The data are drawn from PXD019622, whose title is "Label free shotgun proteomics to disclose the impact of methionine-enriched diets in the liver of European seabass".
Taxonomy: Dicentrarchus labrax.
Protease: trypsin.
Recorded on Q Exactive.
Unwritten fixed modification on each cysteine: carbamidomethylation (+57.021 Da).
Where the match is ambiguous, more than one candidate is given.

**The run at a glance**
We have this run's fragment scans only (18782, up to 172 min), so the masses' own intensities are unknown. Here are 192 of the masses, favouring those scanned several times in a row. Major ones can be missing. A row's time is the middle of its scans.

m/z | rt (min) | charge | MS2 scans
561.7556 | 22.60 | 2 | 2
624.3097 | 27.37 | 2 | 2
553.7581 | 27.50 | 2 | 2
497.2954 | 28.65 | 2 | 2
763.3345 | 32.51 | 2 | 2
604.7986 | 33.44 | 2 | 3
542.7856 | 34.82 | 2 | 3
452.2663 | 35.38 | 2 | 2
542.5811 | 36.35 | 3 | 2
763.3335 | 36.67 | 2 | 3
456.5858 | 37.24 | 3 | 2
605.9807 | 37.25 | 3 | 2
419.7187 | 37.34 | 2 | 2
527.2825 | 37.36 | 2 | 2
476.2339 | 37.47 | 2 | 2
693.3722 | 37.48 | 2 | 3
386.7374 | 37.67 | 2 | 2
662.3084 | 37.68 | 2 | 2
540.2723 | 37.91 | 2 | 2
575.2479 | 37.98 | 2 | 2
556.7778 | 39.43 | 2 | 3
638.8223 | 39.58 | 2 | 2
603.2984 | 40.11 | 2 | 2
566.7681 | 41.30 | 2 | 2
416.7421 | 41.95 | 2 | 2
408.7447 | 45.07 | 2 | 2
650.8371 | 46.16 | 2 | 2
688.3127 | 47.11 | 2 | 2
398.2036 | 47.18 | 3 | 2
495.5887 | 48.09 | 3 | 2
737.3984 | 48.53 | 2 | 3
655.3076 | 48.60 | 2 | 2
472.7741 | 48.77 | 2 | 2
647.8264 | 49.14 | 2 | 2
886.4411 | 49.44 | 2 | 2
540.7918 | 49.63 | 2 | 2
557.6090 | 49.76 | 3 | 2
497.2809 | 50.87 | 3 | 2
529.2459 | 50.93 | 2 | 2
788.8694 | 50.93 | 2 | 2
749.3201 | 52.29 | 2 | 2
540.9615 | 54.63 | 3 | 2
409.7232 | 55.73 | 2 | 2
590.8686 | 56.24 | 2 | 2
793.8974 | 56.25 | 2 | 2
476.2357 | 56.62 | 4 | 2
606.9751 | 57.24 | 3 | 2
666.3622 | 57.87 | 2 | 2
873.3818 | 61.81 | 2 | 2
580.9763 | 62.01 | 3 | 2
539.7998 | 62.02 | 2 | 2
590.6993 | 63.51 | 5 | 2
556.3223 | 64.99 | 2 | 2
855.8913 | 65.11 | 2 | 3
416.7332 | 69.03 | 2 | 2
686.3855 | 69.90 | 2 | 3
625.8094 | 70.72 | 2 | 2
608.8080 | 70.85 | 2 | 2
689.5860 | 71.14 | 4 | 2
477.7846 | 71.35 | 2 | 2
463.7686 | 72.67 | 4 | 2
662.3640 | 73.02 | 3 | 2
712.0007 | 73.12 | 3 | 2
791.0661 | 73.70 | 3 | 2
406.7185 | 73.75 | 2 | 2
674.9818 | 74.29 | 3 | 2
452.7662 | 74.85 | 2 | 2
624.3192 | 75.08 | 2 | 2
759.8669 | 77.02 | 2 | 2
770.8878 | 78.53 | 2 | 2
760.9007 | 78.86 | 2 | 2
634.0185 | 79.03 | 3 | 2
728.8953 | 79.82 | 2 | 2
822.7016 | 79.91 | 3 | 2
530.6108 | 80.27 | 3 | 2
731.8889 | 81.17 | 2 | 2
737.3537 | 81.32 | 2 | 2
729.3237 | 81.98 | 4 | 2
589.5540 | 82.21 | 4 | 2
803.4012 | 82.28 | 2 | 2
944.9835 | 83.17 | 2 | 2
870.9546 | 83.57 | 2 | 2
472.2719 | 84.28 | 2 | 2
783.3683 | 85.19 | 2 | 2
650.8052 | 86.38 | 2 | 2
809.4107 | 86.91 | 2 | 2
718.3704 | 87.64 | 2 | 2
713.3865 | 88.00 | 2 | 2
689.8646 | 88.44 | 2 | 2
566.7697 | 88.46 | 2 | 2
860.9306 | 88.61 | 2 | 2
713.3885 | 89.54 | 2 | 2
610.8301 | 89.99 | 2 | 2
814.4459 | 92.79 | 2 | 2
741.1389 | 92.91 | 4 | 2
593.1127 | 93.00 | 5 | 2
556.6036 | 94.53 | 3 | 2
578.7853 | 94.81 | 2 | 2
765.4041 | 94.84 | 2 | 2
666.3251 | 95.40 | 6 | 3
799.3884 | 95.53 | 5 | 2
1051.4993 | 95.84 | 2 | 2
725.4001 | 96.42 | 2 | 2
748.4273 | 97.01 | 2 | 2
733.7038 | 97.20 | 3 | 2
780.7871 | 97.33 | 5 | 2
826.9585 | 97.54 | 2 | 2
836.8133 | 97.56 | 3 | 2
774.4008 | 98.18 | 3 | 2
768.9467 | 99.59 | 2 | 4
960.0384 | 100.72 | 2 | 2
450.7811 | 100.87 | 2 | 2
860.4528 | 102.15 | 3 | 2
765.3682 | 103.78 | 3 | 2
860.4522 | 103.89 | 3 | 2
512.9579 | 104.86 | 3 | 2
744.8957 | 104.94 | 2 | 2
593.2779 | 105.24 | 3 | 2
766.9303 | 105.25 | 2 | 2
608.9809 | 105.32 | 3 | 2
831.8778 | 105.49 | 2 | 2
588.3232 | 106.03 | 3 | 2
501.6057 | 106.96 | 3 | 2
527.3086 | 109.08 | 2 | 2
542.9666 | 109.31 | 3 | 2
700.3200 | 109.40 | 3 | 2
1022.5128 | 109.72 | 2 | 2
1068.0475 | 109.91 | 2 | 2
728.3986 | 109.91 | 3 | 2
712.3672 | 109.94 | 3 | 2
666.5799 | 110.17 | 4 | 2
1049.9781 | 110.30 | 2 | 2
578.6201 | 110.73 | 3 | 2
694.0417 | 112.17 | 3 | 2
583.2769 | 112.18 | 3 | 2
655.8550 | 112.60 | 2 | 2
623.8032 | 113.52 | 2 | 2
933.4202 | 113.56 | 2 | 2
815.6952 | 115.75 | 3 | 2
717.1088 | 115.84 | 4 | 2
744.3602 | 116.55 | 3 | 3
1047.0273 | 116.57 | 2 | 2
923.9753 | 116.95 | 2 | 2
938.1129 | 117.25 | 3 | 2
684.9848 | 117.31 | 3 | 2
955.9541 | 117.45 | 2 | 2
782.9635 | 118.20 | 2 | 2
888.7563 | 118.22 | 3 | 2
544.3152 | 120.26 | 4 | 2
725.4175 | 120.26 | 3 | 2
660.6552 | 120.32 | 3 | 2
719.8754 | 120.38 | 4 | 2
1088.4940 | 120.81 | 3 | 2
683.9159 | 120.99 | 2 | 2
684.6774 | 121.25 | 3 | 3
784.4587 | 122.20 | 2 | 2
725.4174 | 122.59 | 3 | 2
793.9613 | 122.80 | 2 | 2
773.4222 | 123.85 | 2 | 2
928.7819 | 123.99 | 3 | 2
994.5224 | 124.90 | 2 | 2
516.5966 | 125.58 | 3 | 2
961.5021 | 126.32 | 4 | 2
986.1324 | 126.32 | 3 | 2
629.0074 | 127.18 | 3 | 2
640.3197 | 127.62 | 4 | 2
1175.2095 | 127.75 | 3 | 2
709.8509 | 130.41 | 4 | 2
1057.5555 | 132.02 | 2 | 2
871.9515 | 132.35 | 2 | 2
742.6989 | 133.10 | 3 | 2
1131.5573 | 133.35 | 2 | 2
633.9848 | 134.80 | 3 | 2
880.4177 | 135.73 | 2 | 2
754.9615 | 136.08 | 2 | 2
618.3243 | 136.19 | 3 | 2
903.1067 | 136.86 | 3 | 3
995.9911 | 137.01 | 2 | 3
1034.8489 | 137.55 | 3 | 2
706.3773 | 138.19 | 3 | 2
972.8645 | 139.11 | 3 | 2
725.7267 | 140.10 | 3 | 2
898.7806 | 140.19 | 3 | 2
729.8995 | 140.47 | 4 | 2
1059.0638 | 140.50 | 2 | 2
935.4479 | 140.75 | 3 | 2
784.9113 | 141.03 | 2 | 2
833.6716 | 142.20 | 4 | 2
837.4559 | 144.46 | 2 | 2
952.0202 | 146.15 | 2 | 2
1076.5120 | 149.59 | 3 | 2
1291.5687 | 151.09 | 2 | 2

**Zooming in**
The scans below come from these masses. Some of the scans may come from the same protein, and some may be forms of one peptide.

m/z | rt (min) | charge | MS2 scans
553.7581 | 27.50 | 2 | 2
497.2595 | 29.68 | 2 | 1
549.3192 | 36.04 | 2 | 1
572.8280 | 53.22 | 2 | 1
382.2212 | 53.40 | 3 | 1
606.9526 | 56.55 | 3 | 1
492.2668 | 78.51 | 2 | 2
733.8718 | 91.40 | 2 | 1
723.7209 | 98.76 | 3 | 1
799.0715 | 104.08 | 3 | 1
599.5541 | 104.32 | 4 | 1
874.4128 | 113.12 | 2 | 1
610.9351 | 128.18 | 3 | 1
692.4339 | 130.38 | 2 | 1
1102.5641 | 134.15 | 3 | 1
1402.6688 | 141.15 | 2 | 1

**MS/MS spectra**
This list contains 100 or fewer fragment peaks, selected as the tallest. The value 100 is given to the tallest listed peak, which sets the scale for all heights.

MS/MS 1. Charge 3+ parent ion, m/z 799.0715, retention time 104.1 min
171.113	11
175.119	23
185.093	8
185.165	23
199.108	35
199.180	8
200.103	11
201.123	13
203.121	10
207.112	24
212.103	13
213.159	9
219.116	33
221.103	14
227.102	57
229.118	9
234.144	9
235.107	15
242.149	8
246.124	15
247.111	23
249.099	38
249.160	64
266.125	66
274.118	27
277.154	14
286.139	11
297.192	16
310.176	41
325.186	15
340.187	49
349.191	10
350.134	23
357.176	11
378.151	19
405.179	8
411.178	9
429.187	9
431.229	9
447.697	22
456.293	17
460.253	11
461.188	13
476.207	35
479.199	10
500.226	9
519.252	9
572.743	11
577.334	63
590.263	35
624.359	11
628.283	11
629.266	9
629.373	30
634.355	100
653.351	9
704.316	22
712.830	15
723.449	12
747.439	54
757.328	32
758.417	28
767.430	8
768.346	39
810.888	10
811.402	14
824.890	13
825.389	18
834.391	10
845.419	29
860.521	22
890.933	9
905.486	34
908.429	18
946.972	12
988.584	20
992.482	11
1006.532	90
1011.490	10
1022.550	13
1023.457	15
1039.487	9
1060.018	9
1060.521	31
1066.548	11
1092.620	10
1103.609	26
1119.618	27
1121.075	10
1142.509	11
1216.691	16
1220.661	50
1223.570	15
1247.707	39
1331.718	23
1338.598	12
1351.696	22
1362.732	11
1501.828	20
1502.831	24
Matched peaks:
310.176	y2
577.334	y5
634.355	y6
747.439	y7
860.521	y8
988.584	y9
1103.609	y10
1216.691	y11
1331.718	y12
1501.828	y14
266.125	b2
429.187	b3
500.226	b4
628.283	b5
757.328	b6
447.697	b7++
476.207	b8++
590.263	b10++
704.316	b12++
768.346	b13++
824.890	b14++
249.099	b2-NH3
411.178	b3-H2O
212.103	int(GPG)
286.139	int(GLD)
325.186	int(LGPG)
357.176	int(LDQ)
431.229	int(PGLY)
825.389	b14++ 13C
1502.831	y14 13C
Shortlist: {"HQYAQEHGLDLDQLLGPGLYK": 0.99}
From: Phosphomevalonate kinase (pmvk, A0A8P4K7H6)

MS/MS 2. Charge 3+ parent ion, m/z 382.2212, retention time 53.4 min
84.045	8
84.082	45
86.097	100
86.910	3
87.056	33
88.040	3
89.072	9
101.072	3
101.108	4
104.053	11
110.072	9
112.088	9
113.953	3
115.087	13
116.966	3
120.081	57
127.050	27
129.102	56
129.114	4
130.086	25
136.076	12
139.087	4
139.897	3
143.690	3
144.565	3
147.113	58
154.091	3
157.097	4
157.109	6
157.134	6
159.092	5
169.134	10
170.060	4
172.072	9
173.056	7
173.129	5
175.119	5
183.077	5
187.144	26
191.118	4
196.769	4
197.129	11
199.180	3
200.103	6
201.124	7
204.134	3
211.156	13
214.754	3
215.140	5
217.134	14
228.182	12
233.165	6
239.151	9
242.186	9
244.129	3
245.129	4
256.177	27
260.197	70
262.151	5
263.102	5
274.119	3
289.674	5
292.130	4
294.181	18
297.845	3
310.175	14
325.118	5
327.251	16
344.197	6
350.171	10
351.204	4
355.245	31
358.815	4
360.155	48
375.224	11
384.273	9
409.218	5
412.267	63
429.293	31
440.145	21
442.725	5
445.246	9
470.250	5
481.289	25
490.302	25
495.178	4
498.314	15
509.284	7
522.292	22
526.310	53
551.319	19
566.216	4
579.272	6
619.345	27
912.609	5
Matched peaks:
147.113	y1
260.197	y2
375.224	y3
522.292	y4
619.345	y5
310.175	y5++
445.246	y8++
256.177	b2
355.245	b3
412.267	b4
526.310	b5
129.102	y1-H2O
130.086	y1-NH3
242.186	y2-H2O
239.151	b2-NH3
120.081	b2-NH3++
509.284	b5-NH3
129.114	a1
228.182	a2
327.251	a3
384.273	a4
498.314	a5
157.097	int(VG)
172.072	int(GN)
217.134	int(PF-CO)
245.129	int(PF)
263.102	int(FD)
360.155	int(PFD)
84.082	imm. K-NH3
86.097	imm. L/I
87.056	imm. N
88.040	imm. D
101.108	imm. K
112.088	imm. R-NH3
Shortlist: {"RVVGNPFDLK": 0.99}
From: aldehyde dehydrogenase (NAD(+)) (LOC127367446, A0A8C4I7D7)

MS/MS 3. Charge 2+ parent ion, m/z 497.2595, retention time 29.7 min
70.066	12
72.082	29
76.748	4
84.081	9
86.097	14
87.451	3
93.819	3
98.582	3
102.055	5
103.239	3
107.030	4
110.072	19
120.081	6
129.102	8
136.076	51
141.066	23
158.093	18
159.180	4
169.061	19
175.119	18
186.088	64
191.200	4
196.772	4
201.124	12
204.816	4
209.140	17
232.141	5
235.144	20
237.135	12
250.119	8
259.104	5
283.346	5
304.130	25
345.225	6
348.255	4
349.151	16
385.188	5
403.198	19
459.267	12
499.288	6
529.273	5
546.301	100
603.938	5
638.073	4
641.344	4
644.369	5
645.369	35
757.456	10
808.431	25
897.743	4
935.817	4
Matched peaks:
175.119	y1
345.225	y3
459.267	y4
546.301	y5
645.369	y6
808.431	y7
186.088	b2
349.151	b3
529.273	y5-NH3
169.061	b2-NH3
158.093	a2
259.104	int(SNG)
72.082	imm. V
86.097	imm. L/I
136.076	imm. Y
Shortlist: {"ANYVSNGLR": 0.99}
From: aldehyde dehydrogenase (NAD(+)) (LOC127367446, A0A8C4I7D7)

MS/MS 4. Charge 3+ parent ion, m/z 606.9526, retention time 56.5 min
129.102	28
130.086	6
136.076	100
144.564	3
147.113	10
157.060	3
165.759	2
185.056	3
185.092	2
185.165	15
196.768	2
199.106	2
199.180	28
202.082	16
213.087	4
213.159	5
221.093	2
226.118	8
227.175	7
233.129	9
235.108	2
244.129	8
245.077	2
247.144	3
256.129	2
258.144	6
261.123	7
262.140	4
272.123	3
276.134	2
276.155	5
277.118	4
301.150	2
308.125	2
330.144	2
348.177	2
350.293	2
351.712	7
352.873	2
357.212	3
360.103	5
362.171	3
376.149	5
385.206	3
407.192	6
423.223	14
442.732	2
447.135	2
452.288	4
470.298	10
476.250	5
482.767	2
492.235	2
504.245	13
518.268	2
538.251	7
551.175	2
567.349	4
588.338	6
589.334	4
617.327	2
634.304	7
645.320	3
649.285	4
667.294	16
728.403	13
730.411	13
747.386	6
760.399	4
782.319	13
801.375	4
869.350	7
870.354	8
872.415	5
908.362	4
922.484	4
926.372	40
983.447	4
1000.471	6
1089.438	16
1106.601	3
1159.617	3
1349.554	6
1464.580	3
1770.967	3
Matched peaks:
147.113	y1
276.155	y2
423.223	y3
538.251	y4
667.294	y5
782.319	y6
869.350	y7
926.372	y8
1089.438	y9
1349.554	y11
1464.580	y12
227.175	b2
470.298	b4
567.349	b5
730.411	b6
129.102	y1-H2O
130.086	y1-NH3
258.144	y2-H2O
649.285	y5-H2O
908.362	y8-H2O
452.288	b4-H2O
199.180	a2
185.092	int(DP-CO)
213.087	int(DP)
221.093	int(YG)
233.129	int(PY-CO)
244.129	int(KD)
245.077	int(DE)
261.123	int(PY)
277.118	int(FE)
308.125	int(YGS)
357.212	int(IKD)
360.103	int(DED)
376.149	int(DPY)
447.135	int(SDED)
504.245	int(KDPY)
136.076	imm. Y
870.354	y7 13C
Shortlist: {"IIKDPYYGSDEDFEK": 0.99}
From: Low molecular weight phosphotyrosine protein phosphatase (acp1, A0A8C4GS13)

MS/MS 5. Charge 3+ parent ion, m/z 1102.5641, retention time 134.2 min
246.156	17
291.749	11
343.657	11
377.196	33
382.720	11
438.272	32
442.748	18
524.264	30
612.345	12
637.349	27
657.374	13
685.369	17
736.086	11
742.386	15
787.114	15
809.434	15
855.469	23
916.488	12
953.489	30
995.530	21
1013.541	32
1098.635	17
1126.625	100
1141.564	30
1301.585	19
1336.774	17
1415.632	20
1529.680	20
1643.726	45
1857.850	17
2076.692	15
Matched peaks:
246.156	y2
377.196	y3
524.264	y4
637.349	y5
809.434	y7
953.489	y9
1141.564	y11
1301.585	y12
1415.632	y13
1529.680	y14
1643.726	y15
685.369	b6
742.386	b7
855.469	b8
1013.541	b10
1126.625	b11
612.345	b12++
1336.774	b13
995.530	b10-H2O
657.374	a6
1098.635	a11
438.272	int(PIIN)
Shortlist: {"AIYHSLGLTGIPIINVNNNCSTGSTALFMAR": 0.99}
From: Sterol carrier protein 2 (scp2a, A0A8P4KG57)

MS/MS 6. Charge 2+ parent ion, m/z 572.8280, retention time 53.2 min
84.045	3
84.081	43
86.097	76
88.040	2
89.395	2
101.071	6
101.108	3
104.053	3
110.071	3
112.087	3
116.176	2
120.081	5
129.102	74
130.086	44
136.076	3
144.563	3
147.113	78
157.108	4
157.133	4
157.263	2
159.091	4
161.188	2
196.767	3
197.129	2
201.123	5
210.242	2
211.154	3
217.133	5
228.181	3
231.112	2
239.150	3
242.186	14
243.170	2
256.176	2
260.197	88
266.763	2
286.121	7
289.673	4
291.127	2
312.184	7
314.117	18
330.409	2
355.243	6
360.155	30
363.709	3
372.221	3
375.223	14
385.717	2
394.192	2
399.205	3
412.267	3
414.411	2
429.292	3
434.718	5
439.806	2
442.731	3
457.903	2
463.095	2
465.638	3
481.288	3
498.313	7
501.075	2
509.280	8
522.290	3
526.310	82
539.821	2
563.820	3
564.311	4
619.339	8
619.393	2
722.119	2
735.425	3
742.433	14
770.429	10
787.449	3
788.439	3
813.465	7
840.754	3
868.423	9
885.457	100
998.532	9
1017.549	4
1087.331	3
Same neutral mass as scan 2, at another charge and at about the same time. The peaks in common include scan 2's b3, b4, b5, y1, y2, y3, y4 and y5.
Matched peaks:
147.113	y1
260.197	y2
375.223	y3
522.290	y4
619.339	y5
256.176	b2
355.243	b3
412.267	b4
526.310	b5
312.184	b6++
770.429	b7
385.717	b7++
885.457	b8
998.532	b9
129.102	y1-H2O
130.086	y1-NH3
242.186	y2-H2O
243.170	y2-NH3
239.150	b2-NH3
509.280	b5-NH3
868.423	b8-NH3
434.718	b8-NH3++
228.181	a2
498.313	a5
742.433	a7
563.820	p-H2O++
564.311	p-NH3++
360.155	int(PFD)
84.081	imm. K-NH3
86.097	imm. L/I
88.040	imm. D
101.108	imm. K
112.087	imm. R-NH3
120.081	imm. F
Shortlist: {"RVVGNPFDLK": 0.99}
From: aldehyde dehydrogenase (NAD(+)) (LOC127367446, A0A8C4I7D7)

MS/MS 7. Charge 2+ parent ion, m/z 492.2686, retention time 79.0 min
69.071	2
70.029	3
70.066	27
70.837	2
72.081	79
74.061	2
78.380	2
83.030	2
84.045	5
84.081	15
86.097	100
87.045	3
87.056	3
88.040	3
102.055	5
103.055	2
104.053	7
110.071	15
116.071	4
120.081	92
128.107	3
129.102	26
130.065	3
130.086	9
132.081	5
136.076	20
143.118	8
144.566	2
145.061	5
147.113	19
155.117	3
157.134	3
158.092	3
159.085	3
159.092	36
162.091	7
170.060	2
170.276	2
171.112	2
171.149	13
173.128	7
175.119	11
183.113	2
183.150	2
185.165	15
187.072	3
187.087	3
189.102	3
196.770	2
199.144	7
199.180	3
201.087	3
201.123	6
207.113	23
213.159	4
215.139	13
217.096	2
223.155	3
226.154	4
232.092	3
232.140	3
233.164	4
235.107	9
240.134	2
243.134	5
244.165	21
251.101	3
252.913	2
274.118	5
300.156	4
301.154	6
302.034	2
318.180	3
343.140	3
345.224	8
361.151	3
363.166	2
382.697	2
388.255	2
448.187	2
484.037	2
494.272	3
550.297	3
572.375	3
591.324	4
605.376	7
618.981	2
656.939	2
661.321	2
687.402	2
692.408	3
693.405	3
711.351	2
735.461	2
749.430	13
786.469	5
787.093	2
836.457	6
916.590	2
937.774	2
Matched peaks:
175.119	y1
232.140	y2
345.224	y3
605.376	y5
692.408	y6
749.430	y7
836.457	y8
235.107	b2
158.092	y1-NH3
217.096	b2-H2O
274.118	b3-H2O
361.151	b4-H2O
207.113	a2
232.092	int(SGS)
318.180	int(FIG)
86.097	imm. L/I
120.081	imm. F
Shortlist: {"FSGSIFIGR": 0.99}
From: 5'-3' exoribonuclease 1 (xrn1, A0A8P4K9E8)
Likely co-fragmented peptide: VVVDALAGLK (2+), giving y1 147.113, b2 199.144, y4 388.255, y6 572.375, y7 687.402, y8 786.469

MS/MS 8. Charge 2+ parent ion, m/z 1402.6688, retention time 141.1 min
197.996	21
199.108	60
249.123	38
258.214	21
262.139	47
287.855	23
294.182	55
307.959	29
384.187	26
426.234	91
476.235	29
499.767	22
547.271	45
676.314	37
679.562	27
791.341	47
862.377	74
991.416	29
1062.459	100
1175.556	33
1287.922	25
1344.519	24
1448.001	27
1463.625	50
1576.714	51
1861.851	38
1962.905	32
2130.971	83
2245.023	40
Matched peaks:
262.139	y2
476.235	y4
547.271	y5
676.314	y6
791.341	y7
862.377	y8
991.416	y9
1062.459	y10
1463.625	y13
1576.714	y14
1861.851	y17
1962.905	y18
2130.971	y20
2245.023	y21
249.123	b2
199.108	int(PT)
384.187	int(NPAT)
426.234	int(PTIN)
Shortlist: {"TFPTINPATGEVICQIAEADEADVDK": 0.99}
From: aldehyde dehydrogenase (NAD(+)) (LOC127367446, A0A8C4I7D7)

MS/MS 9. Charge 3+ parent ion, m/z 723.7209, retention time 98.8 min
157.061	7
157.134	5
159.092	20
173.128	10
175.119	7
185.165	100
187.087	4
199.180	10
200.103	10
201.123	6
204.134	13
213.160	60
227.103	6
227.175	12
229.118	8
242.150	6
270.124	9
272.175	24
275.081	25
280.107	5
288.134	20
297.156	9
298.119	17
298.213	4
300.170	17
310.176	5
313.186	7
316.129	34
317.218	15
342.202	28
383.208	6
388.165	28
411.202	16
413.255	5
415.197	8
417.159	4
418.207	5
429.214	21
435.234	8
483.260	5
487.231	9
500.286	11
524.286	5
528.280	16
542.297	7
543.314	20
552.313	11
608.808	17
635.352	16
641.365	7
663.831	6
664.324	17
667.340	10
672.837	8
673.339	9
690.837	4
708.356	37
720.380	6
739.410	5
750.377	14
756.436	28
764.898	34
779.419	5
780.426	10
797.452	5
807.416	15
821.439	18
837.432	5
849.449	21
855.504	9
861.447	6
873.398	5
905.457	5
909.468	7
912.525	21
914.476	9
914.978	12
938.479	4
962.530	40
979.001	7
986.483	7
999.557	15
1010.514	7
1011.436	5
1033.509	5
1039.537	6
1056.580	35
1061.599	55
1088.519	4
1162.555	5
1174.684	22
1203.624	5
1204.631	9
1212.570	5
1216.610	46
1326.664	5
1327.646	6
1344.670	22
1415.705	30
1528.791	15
Matched peaks:
204.134	y2
317.218	y3
543.314	y5
756.436	y7
855.504	y8
912.525	y9
999.557	y10
500.286	y10++
1056.580	y11
1216.610	y12
608.808	y12++
1344.670	y13
672.837	y13++
1415.705	y14
708.356	y14++
1528.791	y15
764.898	y15++
821.439	y16++
914.476	y17++
979.001	y18++
213.160	b2
342.202	b3
528.280	b4
641.365	b5
739.410	y7-NH3
1326.664	y13-H2O
1327.646	y13-NH3
663.831	y13-H2O++
664.324	y13-NH3++
185.165	a2
199.180	int(II-CO)
200.103	int(AQ)
201.123	int(VE-CO)
227.103	int(PE)
227.175	int(II)
229.118	int(VE)
272.175	int(WI-CO)
288.134	int(EW-CO)
298.119	int(EW-H2O)
298.213	int(IIA)
300.170	int(WI)
313.186	int(IAQ)
316.129	int(EW)
411.202	int(EWI-H2O)
413.255	int(WII)
415.197	int(VEW)
429.214	int(EWI)
542.297	int(EWII)
159.092	imm. W
673.339	y13++ 13C
914.978	y17++ 13C
Shortlist: {"LVEWIIAQCGSGVGRPELGK": 0.99}
From: Transgelin (LOC127364138, A0A8C4NZ18)
Likely co-fragmented peptide: RPGVYFSPEETELDLTYR (3+), giving y1 175.119, y4 552.313, y5 667.340, b6 720.380, y6 780.426, b7 807.416, y7 909.468, y8 1010.514, b9 1033.509, b10 1162.555

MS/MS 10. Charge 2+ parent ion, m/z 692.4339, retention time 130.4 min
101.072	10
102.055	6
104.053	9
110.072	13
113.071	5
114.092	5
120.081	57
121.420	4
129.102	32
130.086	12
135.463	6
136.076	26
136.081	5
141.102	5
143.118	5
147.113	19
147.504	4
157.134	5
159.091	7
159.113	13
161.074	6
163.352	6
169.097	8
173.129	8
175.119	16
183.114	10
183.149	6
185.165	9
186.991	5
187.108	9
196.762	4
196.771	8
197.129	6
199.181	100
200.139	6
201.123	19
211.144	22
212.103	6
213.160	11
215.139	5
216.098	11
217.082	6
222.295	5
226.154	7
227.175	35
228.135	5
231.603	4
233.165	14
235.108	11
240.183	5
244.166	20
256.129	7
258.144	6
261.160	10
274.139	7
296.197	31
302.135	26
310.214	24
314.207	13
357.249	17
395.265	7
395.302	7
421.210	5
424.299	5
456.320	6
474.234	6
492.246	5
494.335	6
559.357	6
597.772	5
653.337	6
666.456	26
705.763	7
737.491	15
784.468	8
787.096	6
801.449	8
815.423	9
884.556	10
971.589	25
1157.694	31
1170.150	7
Matched peaks:
147.113	y1
244.166	y2
357.249	y3
456.320	y4
666.456	y6
737.491	y7
884.556	y8
971.589	y9
1157.694	y11
227.175	b2
314.207	b3
129.102	y1-H2O
130.086	y1-NH3
226.154	y2-H2O
296.197	b3-H2O
395.265	b4-H2O
199.181	a2
141.102	int(AP-CO)
159.113	int(SV-CO)
169.097	int(AP)
173.129	int(IS-CO)
183.114	int(IS-H2O)
183.149	int(PL-CO)
185.165	int(LV-CO)
187.108	int(SV)
201.123	int(IS)
211.144	int(PL)
213.160	int(LV)
235.108	int(SF)
256.129	int(SVS-H2O)
274.139	int(SVS)
310.214	int(PLV)
421.210	int(SVSF)
120.081	imm. F
Shortlist: {"IISVSFAPLVLPK": 0.99}
From: Protein-L-isoaspartate O-methyltransferase domain-containing protein 2 (LOC127377814, A0A8P4KMT0)

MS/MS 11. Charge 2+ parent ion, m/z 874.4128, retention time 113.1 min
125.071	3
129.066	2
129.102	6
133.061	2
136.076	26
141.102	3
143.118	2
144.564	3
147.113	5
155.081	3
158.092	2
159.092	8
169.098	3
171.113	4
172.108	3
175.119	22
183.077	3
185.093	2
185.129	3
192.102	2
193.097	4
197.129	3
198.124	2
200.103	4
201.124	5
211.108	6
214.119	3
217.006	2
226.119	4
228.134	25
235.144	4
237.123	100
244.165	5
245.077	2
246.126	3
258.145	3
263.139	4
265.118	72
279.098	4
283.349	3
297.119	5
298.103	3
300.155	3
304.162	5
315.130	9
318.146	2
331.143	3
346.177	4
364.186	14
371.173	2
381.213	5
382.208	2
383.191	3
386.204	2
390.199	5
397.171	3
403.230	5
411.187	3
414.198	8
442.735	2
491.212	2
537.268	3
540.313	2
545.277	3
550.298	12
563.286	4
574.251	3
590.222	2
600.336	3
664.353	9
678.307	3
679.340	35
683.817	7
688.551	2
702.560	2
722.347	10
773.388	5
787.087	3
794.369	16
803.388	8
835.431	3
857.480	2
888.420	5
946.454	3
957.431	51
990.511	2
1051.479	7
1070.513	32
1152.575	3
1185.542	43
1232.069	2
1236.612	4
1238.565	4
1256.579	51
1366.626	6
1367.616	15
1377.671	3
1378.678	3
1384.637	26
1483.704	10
Matched peaks:
175.119	y1
304.162	y2
403.230	y3
550.298	y4
679.340	y5
794.369	y6
957.431	y7
1070.513	y8
1185.542	y9
1256.579	y10
1384.637	y11
1483.704	y12
265.118	b2
364.186	b3
563.286	b5
678.307	b6
158.092	y1-NH3
386.204	y3-NH3
1238.565	y10-H2O
1366.626	y11-H2O
1367.616	y11-NH3
683.817	y11-H2O++
346.177	b3-H2O
545.277	b5-H2O
773.388	b7-H2O
1051.479	b9-H2O
237.123	a2
172.108	int(QA-CO)
200.103	int(QA)
228.134	int(VQ)
235.144	int(YV-CO)
245.077	int(DE)
263.139	int(YV)
279.098	int(YD)
300.155	int(ADI)
315.130	int(QAD)
414.198	int(VQAD)
491.212	int(DEFV)
136.076	imm. Y
Shortlist: {"TYVQADIYDEFVER": 0.99}
From: aldehyde dehydrogenase (NAD(+)) (LOC127367446, A0A8C4I7D7)

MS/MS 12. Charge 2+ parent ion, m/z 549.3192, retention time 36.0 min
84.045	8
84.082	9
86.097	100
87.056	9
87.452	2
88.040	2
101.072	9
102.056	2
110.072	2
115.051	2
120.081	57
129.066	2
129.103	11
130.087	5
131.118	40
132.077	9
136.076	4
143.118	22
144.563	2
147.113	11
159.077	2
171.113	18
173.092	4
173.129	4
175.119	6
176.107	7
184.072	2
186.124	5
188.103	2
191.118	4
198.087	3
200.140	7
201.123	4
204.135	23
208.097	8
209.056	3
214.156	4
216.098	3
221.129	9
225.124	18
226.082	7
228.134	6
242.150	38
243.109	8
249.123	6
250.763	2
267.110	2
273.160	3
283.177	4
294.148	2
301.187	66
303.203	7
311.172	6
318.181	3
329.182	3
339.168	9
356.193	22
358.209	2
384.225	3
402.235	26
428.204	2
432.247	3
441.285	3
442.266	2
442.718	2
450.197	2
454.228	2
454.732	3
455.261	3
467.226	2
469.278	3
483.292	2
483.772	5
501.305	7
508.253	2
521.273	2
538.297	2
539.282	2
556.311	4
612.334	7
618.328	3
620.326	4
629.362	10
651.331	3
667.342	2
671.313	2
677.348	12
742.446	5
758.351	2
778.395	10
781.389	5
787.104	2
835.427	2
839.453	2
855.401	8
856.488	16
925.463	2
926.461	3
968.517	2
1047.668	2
Matched peaks:
147.113	y1
204.135	y2
301.187	y3
402.235	y4
501.305	y5
629.362	y6
742.446	y7
856.488	y8
242.150	b2
356.193	b3
469.278	b4
129.103	y1-H2O
130.087	y1-NH3
186.124	y2-H2O
283.177	y3-H2O
384.225	y4-H2O
483.292	y5-H2O
612.334	y6-NH3
483.772	y9-H2O++
225.124	b2-NH3
339.168	b3-NH3
214.156	a2
441.285	a4
173.129	int(VT-CO)
200.140	int(NL-CO)
201.123	int(VT)
228.134	int(NL)
243.109	int(QN)
311.172	int(QVT-H2O)
329.182	int(QVT)
442.266	int(LQVT)
455.261	int(NLQV)
84.045	imm. Q-NH3
84.082	imm. K-NH3
86.097	imm. L/I
87.056	imm. N
101.072	imm. Q
Shortlist: {"LQNLQVTPGK": 0.99}
From: Sterol carrier protein 2 (scp2a, A0A8P4KG57)
Likely co-fragmented peptide: VAFTGSTEVGK (2+), giving b2 171.113, y3 303.203, b3 318.181, y4 432.247, y6 620.326, y7 677.348, y8 778.395, y9 925.463

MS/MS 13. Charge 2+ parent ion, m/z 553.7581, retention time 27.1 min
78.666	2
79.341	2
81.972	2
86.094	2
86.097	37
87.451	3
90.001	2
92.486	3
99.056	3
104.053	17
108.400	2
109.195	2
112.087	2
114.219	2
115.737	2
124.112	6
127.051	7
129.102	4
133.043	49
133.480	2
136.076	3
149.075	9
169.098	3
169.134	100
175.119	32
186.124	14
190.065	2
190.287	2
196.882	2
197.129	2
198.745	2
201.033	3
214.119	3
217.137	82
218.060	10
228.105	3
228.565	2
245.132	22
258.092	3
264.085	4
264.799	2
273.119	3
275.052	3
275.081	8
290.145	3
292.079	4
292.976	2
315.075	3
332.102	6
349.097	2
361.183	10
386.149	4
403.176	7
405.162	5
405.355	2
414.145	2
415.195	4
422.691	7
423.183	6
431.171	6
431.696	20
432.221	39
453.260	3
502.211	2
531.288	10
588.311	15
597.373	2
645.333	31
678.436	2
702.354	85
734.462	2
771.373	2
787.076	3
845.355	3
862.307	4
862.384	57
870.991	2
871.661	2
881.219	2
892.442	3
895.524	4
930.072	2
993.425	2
Matched peaks:
175.119	y1
290.145	y2
361.183	y3
432.221	y4
531.288	y5
588.311	y6
645.333	y7
702.354	y8
862.384	y9
431.696	y9++
993.425	y10
245.132	b2
405.162	b3
273.119	y2-NH3
415.195	y4-NH3
845.355	y9-NH3
422.691	y9-H2O++
423.183	y9-NH3++
217.137	a2
190.065	int(CG-CO)
214.119	int(GGV)
218.060	int(CG)
264.085	int(MC-CO)
275.081	int(CGG)
292.079	int(MC)
332.102	int(CGGG)
349.097	int(MCG)
86.097	imm. L/I
104.053	imm. M
112.087	imm. R-NH3
133.043	imm. C(cam)
Shortlist: {"LMCGGGVAADR": 0.99}
From: aldehyde dehydrogenase (NAD(+)) (LOC127367446, A0A8C4I7D7)

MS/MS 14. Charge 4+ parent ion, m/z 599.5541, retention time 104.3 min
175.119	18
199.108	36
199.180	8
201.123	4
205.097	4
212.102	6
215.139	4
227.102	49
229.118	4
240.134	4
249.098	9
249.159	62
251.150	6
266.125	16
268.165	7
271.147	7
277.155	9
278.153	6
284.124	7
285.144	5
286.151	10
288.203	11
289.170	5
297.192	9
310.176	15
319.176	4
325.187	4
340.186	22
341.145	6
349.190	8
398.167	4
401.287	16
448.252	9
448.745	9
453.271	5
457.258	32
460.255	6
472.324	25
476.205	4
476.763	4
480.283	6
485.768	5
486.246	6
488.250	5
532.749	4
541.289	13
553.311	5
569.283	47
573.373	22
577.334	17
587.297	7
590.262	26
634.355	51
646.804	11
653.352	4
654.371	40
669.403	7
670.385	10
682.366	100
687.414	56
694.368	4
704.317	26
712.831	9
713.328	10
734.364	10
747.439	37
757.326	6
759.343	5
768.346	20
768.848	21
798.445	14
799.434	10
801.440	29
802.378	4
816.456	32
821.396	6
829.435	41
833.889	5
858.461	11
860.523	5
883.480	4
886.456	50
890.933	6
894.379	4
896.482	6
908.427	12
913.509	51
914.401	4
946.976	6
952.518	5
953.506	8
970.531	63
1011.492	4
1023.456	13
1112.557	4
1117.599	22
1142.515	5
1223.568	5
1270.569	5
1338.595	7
Same neutral mass as scan 1, in a different charge state and at about the same time. Recurring here: scan 1's b10++, b12++, b13++, y2, y5, y6, y7 and y8.
Matched peaks:
310.176	y2
480.283	y4
577.334	y5
289.170	y5++
634.355	y6
747.439	y7
860.523	y8
266.125	b2
757.326	b6
894.379	b7
476.205	b8++
532.749	b9++
590.262	b10++
646.804	b11++
704.317	b12++
768.346	b13++
249.098	b2-NH3
759.343	b13-H2O++
768.848	b13++ 13C
Shortlist: {"HQYAQEHGLDLDQLLGPGLYK": 0.99}
From: Phosphomevalonate kinase (pmvk, A0A8P4K7H6)
Likely co-fragmented peptide: REPWLFGPENTALIR (3+), giving y1 175.119, b2 286.151, y2 288.203, y3 401.287, y4 472.324, b4 569.283, y5 573.373, b5 682.366, y6 687.414, y7 816.456, b6 829.435, b7 886.456, y8 913.509, y9 970.531, b9 1112.557, y10 1117.599

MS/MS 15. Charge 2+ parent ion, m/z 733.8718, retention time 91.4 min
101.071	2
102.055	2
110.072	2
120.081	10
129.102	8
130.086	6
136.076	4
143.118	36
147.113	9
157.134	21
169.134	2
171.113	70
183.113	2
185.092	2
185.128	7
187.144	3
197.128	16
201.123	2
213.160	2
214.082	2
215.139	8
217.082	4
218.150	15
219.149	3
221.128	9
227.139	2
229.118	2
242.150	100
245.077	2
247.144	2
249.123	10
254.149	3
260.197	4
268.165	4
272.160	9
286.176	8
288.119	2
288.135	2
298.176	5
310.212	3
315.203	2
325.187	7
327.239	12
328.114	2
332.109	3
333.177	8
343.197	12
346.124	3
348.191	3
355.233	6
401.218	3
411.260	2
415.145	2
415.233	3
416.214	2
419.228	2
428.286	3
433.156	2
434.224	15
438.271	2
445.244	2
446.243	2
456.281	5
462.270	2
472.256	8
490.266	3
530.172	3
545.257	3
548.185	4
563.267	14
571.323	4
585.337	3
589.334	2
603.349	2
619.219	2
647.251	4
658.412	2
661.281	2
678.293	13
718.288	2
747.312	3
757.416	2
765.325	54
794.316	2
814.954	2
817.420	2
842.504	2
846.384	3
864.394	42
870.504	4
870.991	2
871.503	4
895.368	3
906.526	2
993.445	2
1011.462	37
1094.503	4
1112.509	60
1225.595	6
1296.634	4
Matched peaks:
147.113	y1
218.150	y2
333.177	y3
434.224	y4
563.267	y5
678.293	y6
765.325	y7
864.394	y8
1011.462	y9
1112.509	y10
1225.595	y11
1296.634	y12
171.113	b2
242.150	b3
355.233	b4
456.281	b5
603.349	b6
129.102	y1-H2O
130.086	y1-NH3
201.123	y2-NH3
416.214	y4-H2O
545.257	y5-H2O
747.312	y7-H2O
846.384	y8-H2O
993.445	y9-H2O
1094.503	y10-H2O
438.271	b5-H2O
585.337	b6-H2O
143.118	a2
327.239	a4
428.286	a5
157.134	int(LA-CO)
185.128	int(LA)
187.144	int(IT-CO)
197.128	int(IT-H2O)
215.139	int(IT)
217.082	int(TD)
219.149	int(FV-CO)
221.128	int(TF-CO)
245.077	int(DE)
247.144	int(FV)
249.123	int(TF)
268.165	int(AIT-H2O)
286.176	int(AIT)
288.119	int(TDA)
328.114	int(DET-H2O)
332.109	int(SDE)
346.124	int(DET)
348.191	int(TFV)
433.156	int(SDET)
102.055	imm. E
120.081	imm. F
Shortlist: {"GLAITFVSDETDAK": 0.99}
From: a variant or close relative of RNA helicase (LOC127354345, A0A8C4INA4)

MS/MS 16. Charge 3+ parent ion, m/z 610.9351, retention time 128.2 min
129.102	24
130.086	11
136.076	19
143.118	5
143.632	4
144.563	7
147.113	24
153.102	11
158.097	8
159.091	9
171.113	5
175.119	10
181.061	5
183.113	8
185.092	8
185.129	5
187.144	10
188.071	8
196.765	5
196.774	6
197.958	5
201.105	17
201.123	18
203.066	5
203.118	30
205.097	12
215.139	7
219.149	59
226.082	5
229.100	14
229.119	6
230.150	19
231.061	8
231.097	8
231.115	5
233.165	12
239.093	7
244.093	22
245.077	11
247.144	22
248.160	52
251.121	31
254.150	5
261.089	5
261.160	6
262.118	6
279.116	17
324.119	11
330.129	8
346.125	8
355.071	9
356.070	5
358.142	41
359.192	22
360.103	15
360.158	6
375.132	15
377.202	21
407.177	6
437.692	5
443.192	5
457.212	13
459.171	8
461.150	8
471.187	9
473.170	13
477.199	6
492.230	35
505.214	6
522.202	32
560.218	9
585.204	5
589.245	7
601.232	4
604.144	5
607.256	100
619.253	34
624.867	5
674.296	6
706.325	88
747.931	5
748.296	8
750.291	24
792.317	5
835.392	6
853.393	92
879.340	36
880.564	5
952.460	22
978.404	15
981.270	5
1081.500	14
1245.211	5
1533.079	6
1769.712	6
Matched peaks:
147.113	y1
248.160	y2
377.202	y3
492.230	y4
607.256	y5
706.325	y6
853.393	y7
952.460	y8
1081.500	y9
279.116	b2
407.177	b3
522.202	b4
619.253	b5
750.291	b6
879.340	b7
978.404	b8
129.102	y1-H2O
130.086	y1-NH3
230.150	y2-H2O
359.192	y3-H2O
589.245	y5-H2O
251.121	a2
201.105	int(PM-CO)
201.123	int(EV-CO)
203.066	int(DD-CO)
219.149	int(VF-CO)
229.100	int(PM)
229.119	int(EV)
231.061	int(DD)
231.097	int(ET)
244.093	int(QD)
245.077	int(DE)
247.144	int(VF)
261.089	int(ME)
330.129	int(VDD)
346.125	int(DET)
358.142	int(PME)
360.103	int(DDE)
360.158	int(MEV)
375.132	int(MQD)
457.212	int(PMEV)
459.171	int(VDDE)
461.150	int(DDET)
473.170	int(DPME)
477.199	int(FVDD)
Shortlist: {"FMQDPMEVFVDDETK": 0.99}
From: RNA helicase (LOC127354345, A0A8C4INA4)

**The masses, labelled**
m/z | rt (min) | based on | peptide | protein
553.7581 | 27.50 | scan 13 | LMCGGGVAADR | aldehyde dehydrogenase (NAD(+)) (A0A8C4I7D7)
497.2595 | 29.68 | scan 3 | ANYVSNGLR | aldehyde dehydrogenase (NAD(+)) (A0A8C4I7D7)
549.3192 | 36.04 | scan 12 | LQNLQVTPGK | scp2a
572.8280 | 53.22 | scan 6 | RVVGNPFDLK | aldehyde dehydrogenase (NAD(+)) (A0A8C4I7D7)
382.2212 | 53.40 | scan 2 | RVVGNPFDLK | aldehyde dehydrogenase (NAD(+)) (A0A8C4I7D7)
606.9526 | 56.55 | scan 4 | IIKDPYYGSDEDFEK | acp1
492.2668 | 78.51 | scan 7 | FSGSIFIGR | xrn1
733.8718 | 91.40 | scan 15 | GLAITFVSDETDAK | a variant or close relative of RNA helicase (A0A8C4INA4)
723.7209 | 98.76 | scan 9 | LVEWIIAQCGSGVGRPELGK | Transgelin (A0A8C4NZ18)
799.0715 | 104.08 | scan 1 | HQYAQEHGLDLDQLLGPGLYK | pmvk
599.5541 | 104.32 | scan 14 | HQYAQEHGLDLDQLLGPGLYK | pmvk
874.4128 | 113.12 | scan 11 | TYVQADIYDEFVER | aldehyde dehydrogenase (NAD(+)) (A0A8C4I7D7)
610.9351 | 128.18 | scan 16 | FMQDPMEVFVDDETK | RNA helicase (A0A8C4INA4)
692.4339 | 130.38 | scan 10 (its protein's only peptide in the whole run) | IISVSFAPLVLPK | Protein-L-isoaspartate O-methyltransferase domain-containing protein 2 (A0A8P4KMT0) (rests on one peptide)
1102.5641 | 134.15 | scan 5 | AIYHSLGLTGIPIINVNNNCSTGSTALFMAR | scp2a
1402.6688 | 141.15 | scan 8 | TFPTINPATGEVICQIAEADEADVDK | aldehyde dehydrogenase (NAD(+)) (A0A8C4I7D7)

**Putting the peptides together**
- Scans 2, 3, 6, 8, 11 and 13: 5 peptides of aldehyde dehydrogenase (NAD(+)) (LOC127367446, A0A8C4I7D7). These scans cover residues 90-115, 362-375, 383-392, 421-431 and 493-501 of its 554 residues.
- Scans 5 and 12: 2 peptides of Sterol carrier protein 2 (scp2a, A0A8P4KG57). These scans cover residues 55-85 and 510-519 of its 522 residues.
- Scans 15 and 16: 2 peptides of RNA helicase (LOC127354345, A0A8C4INA4) or of its close relatives.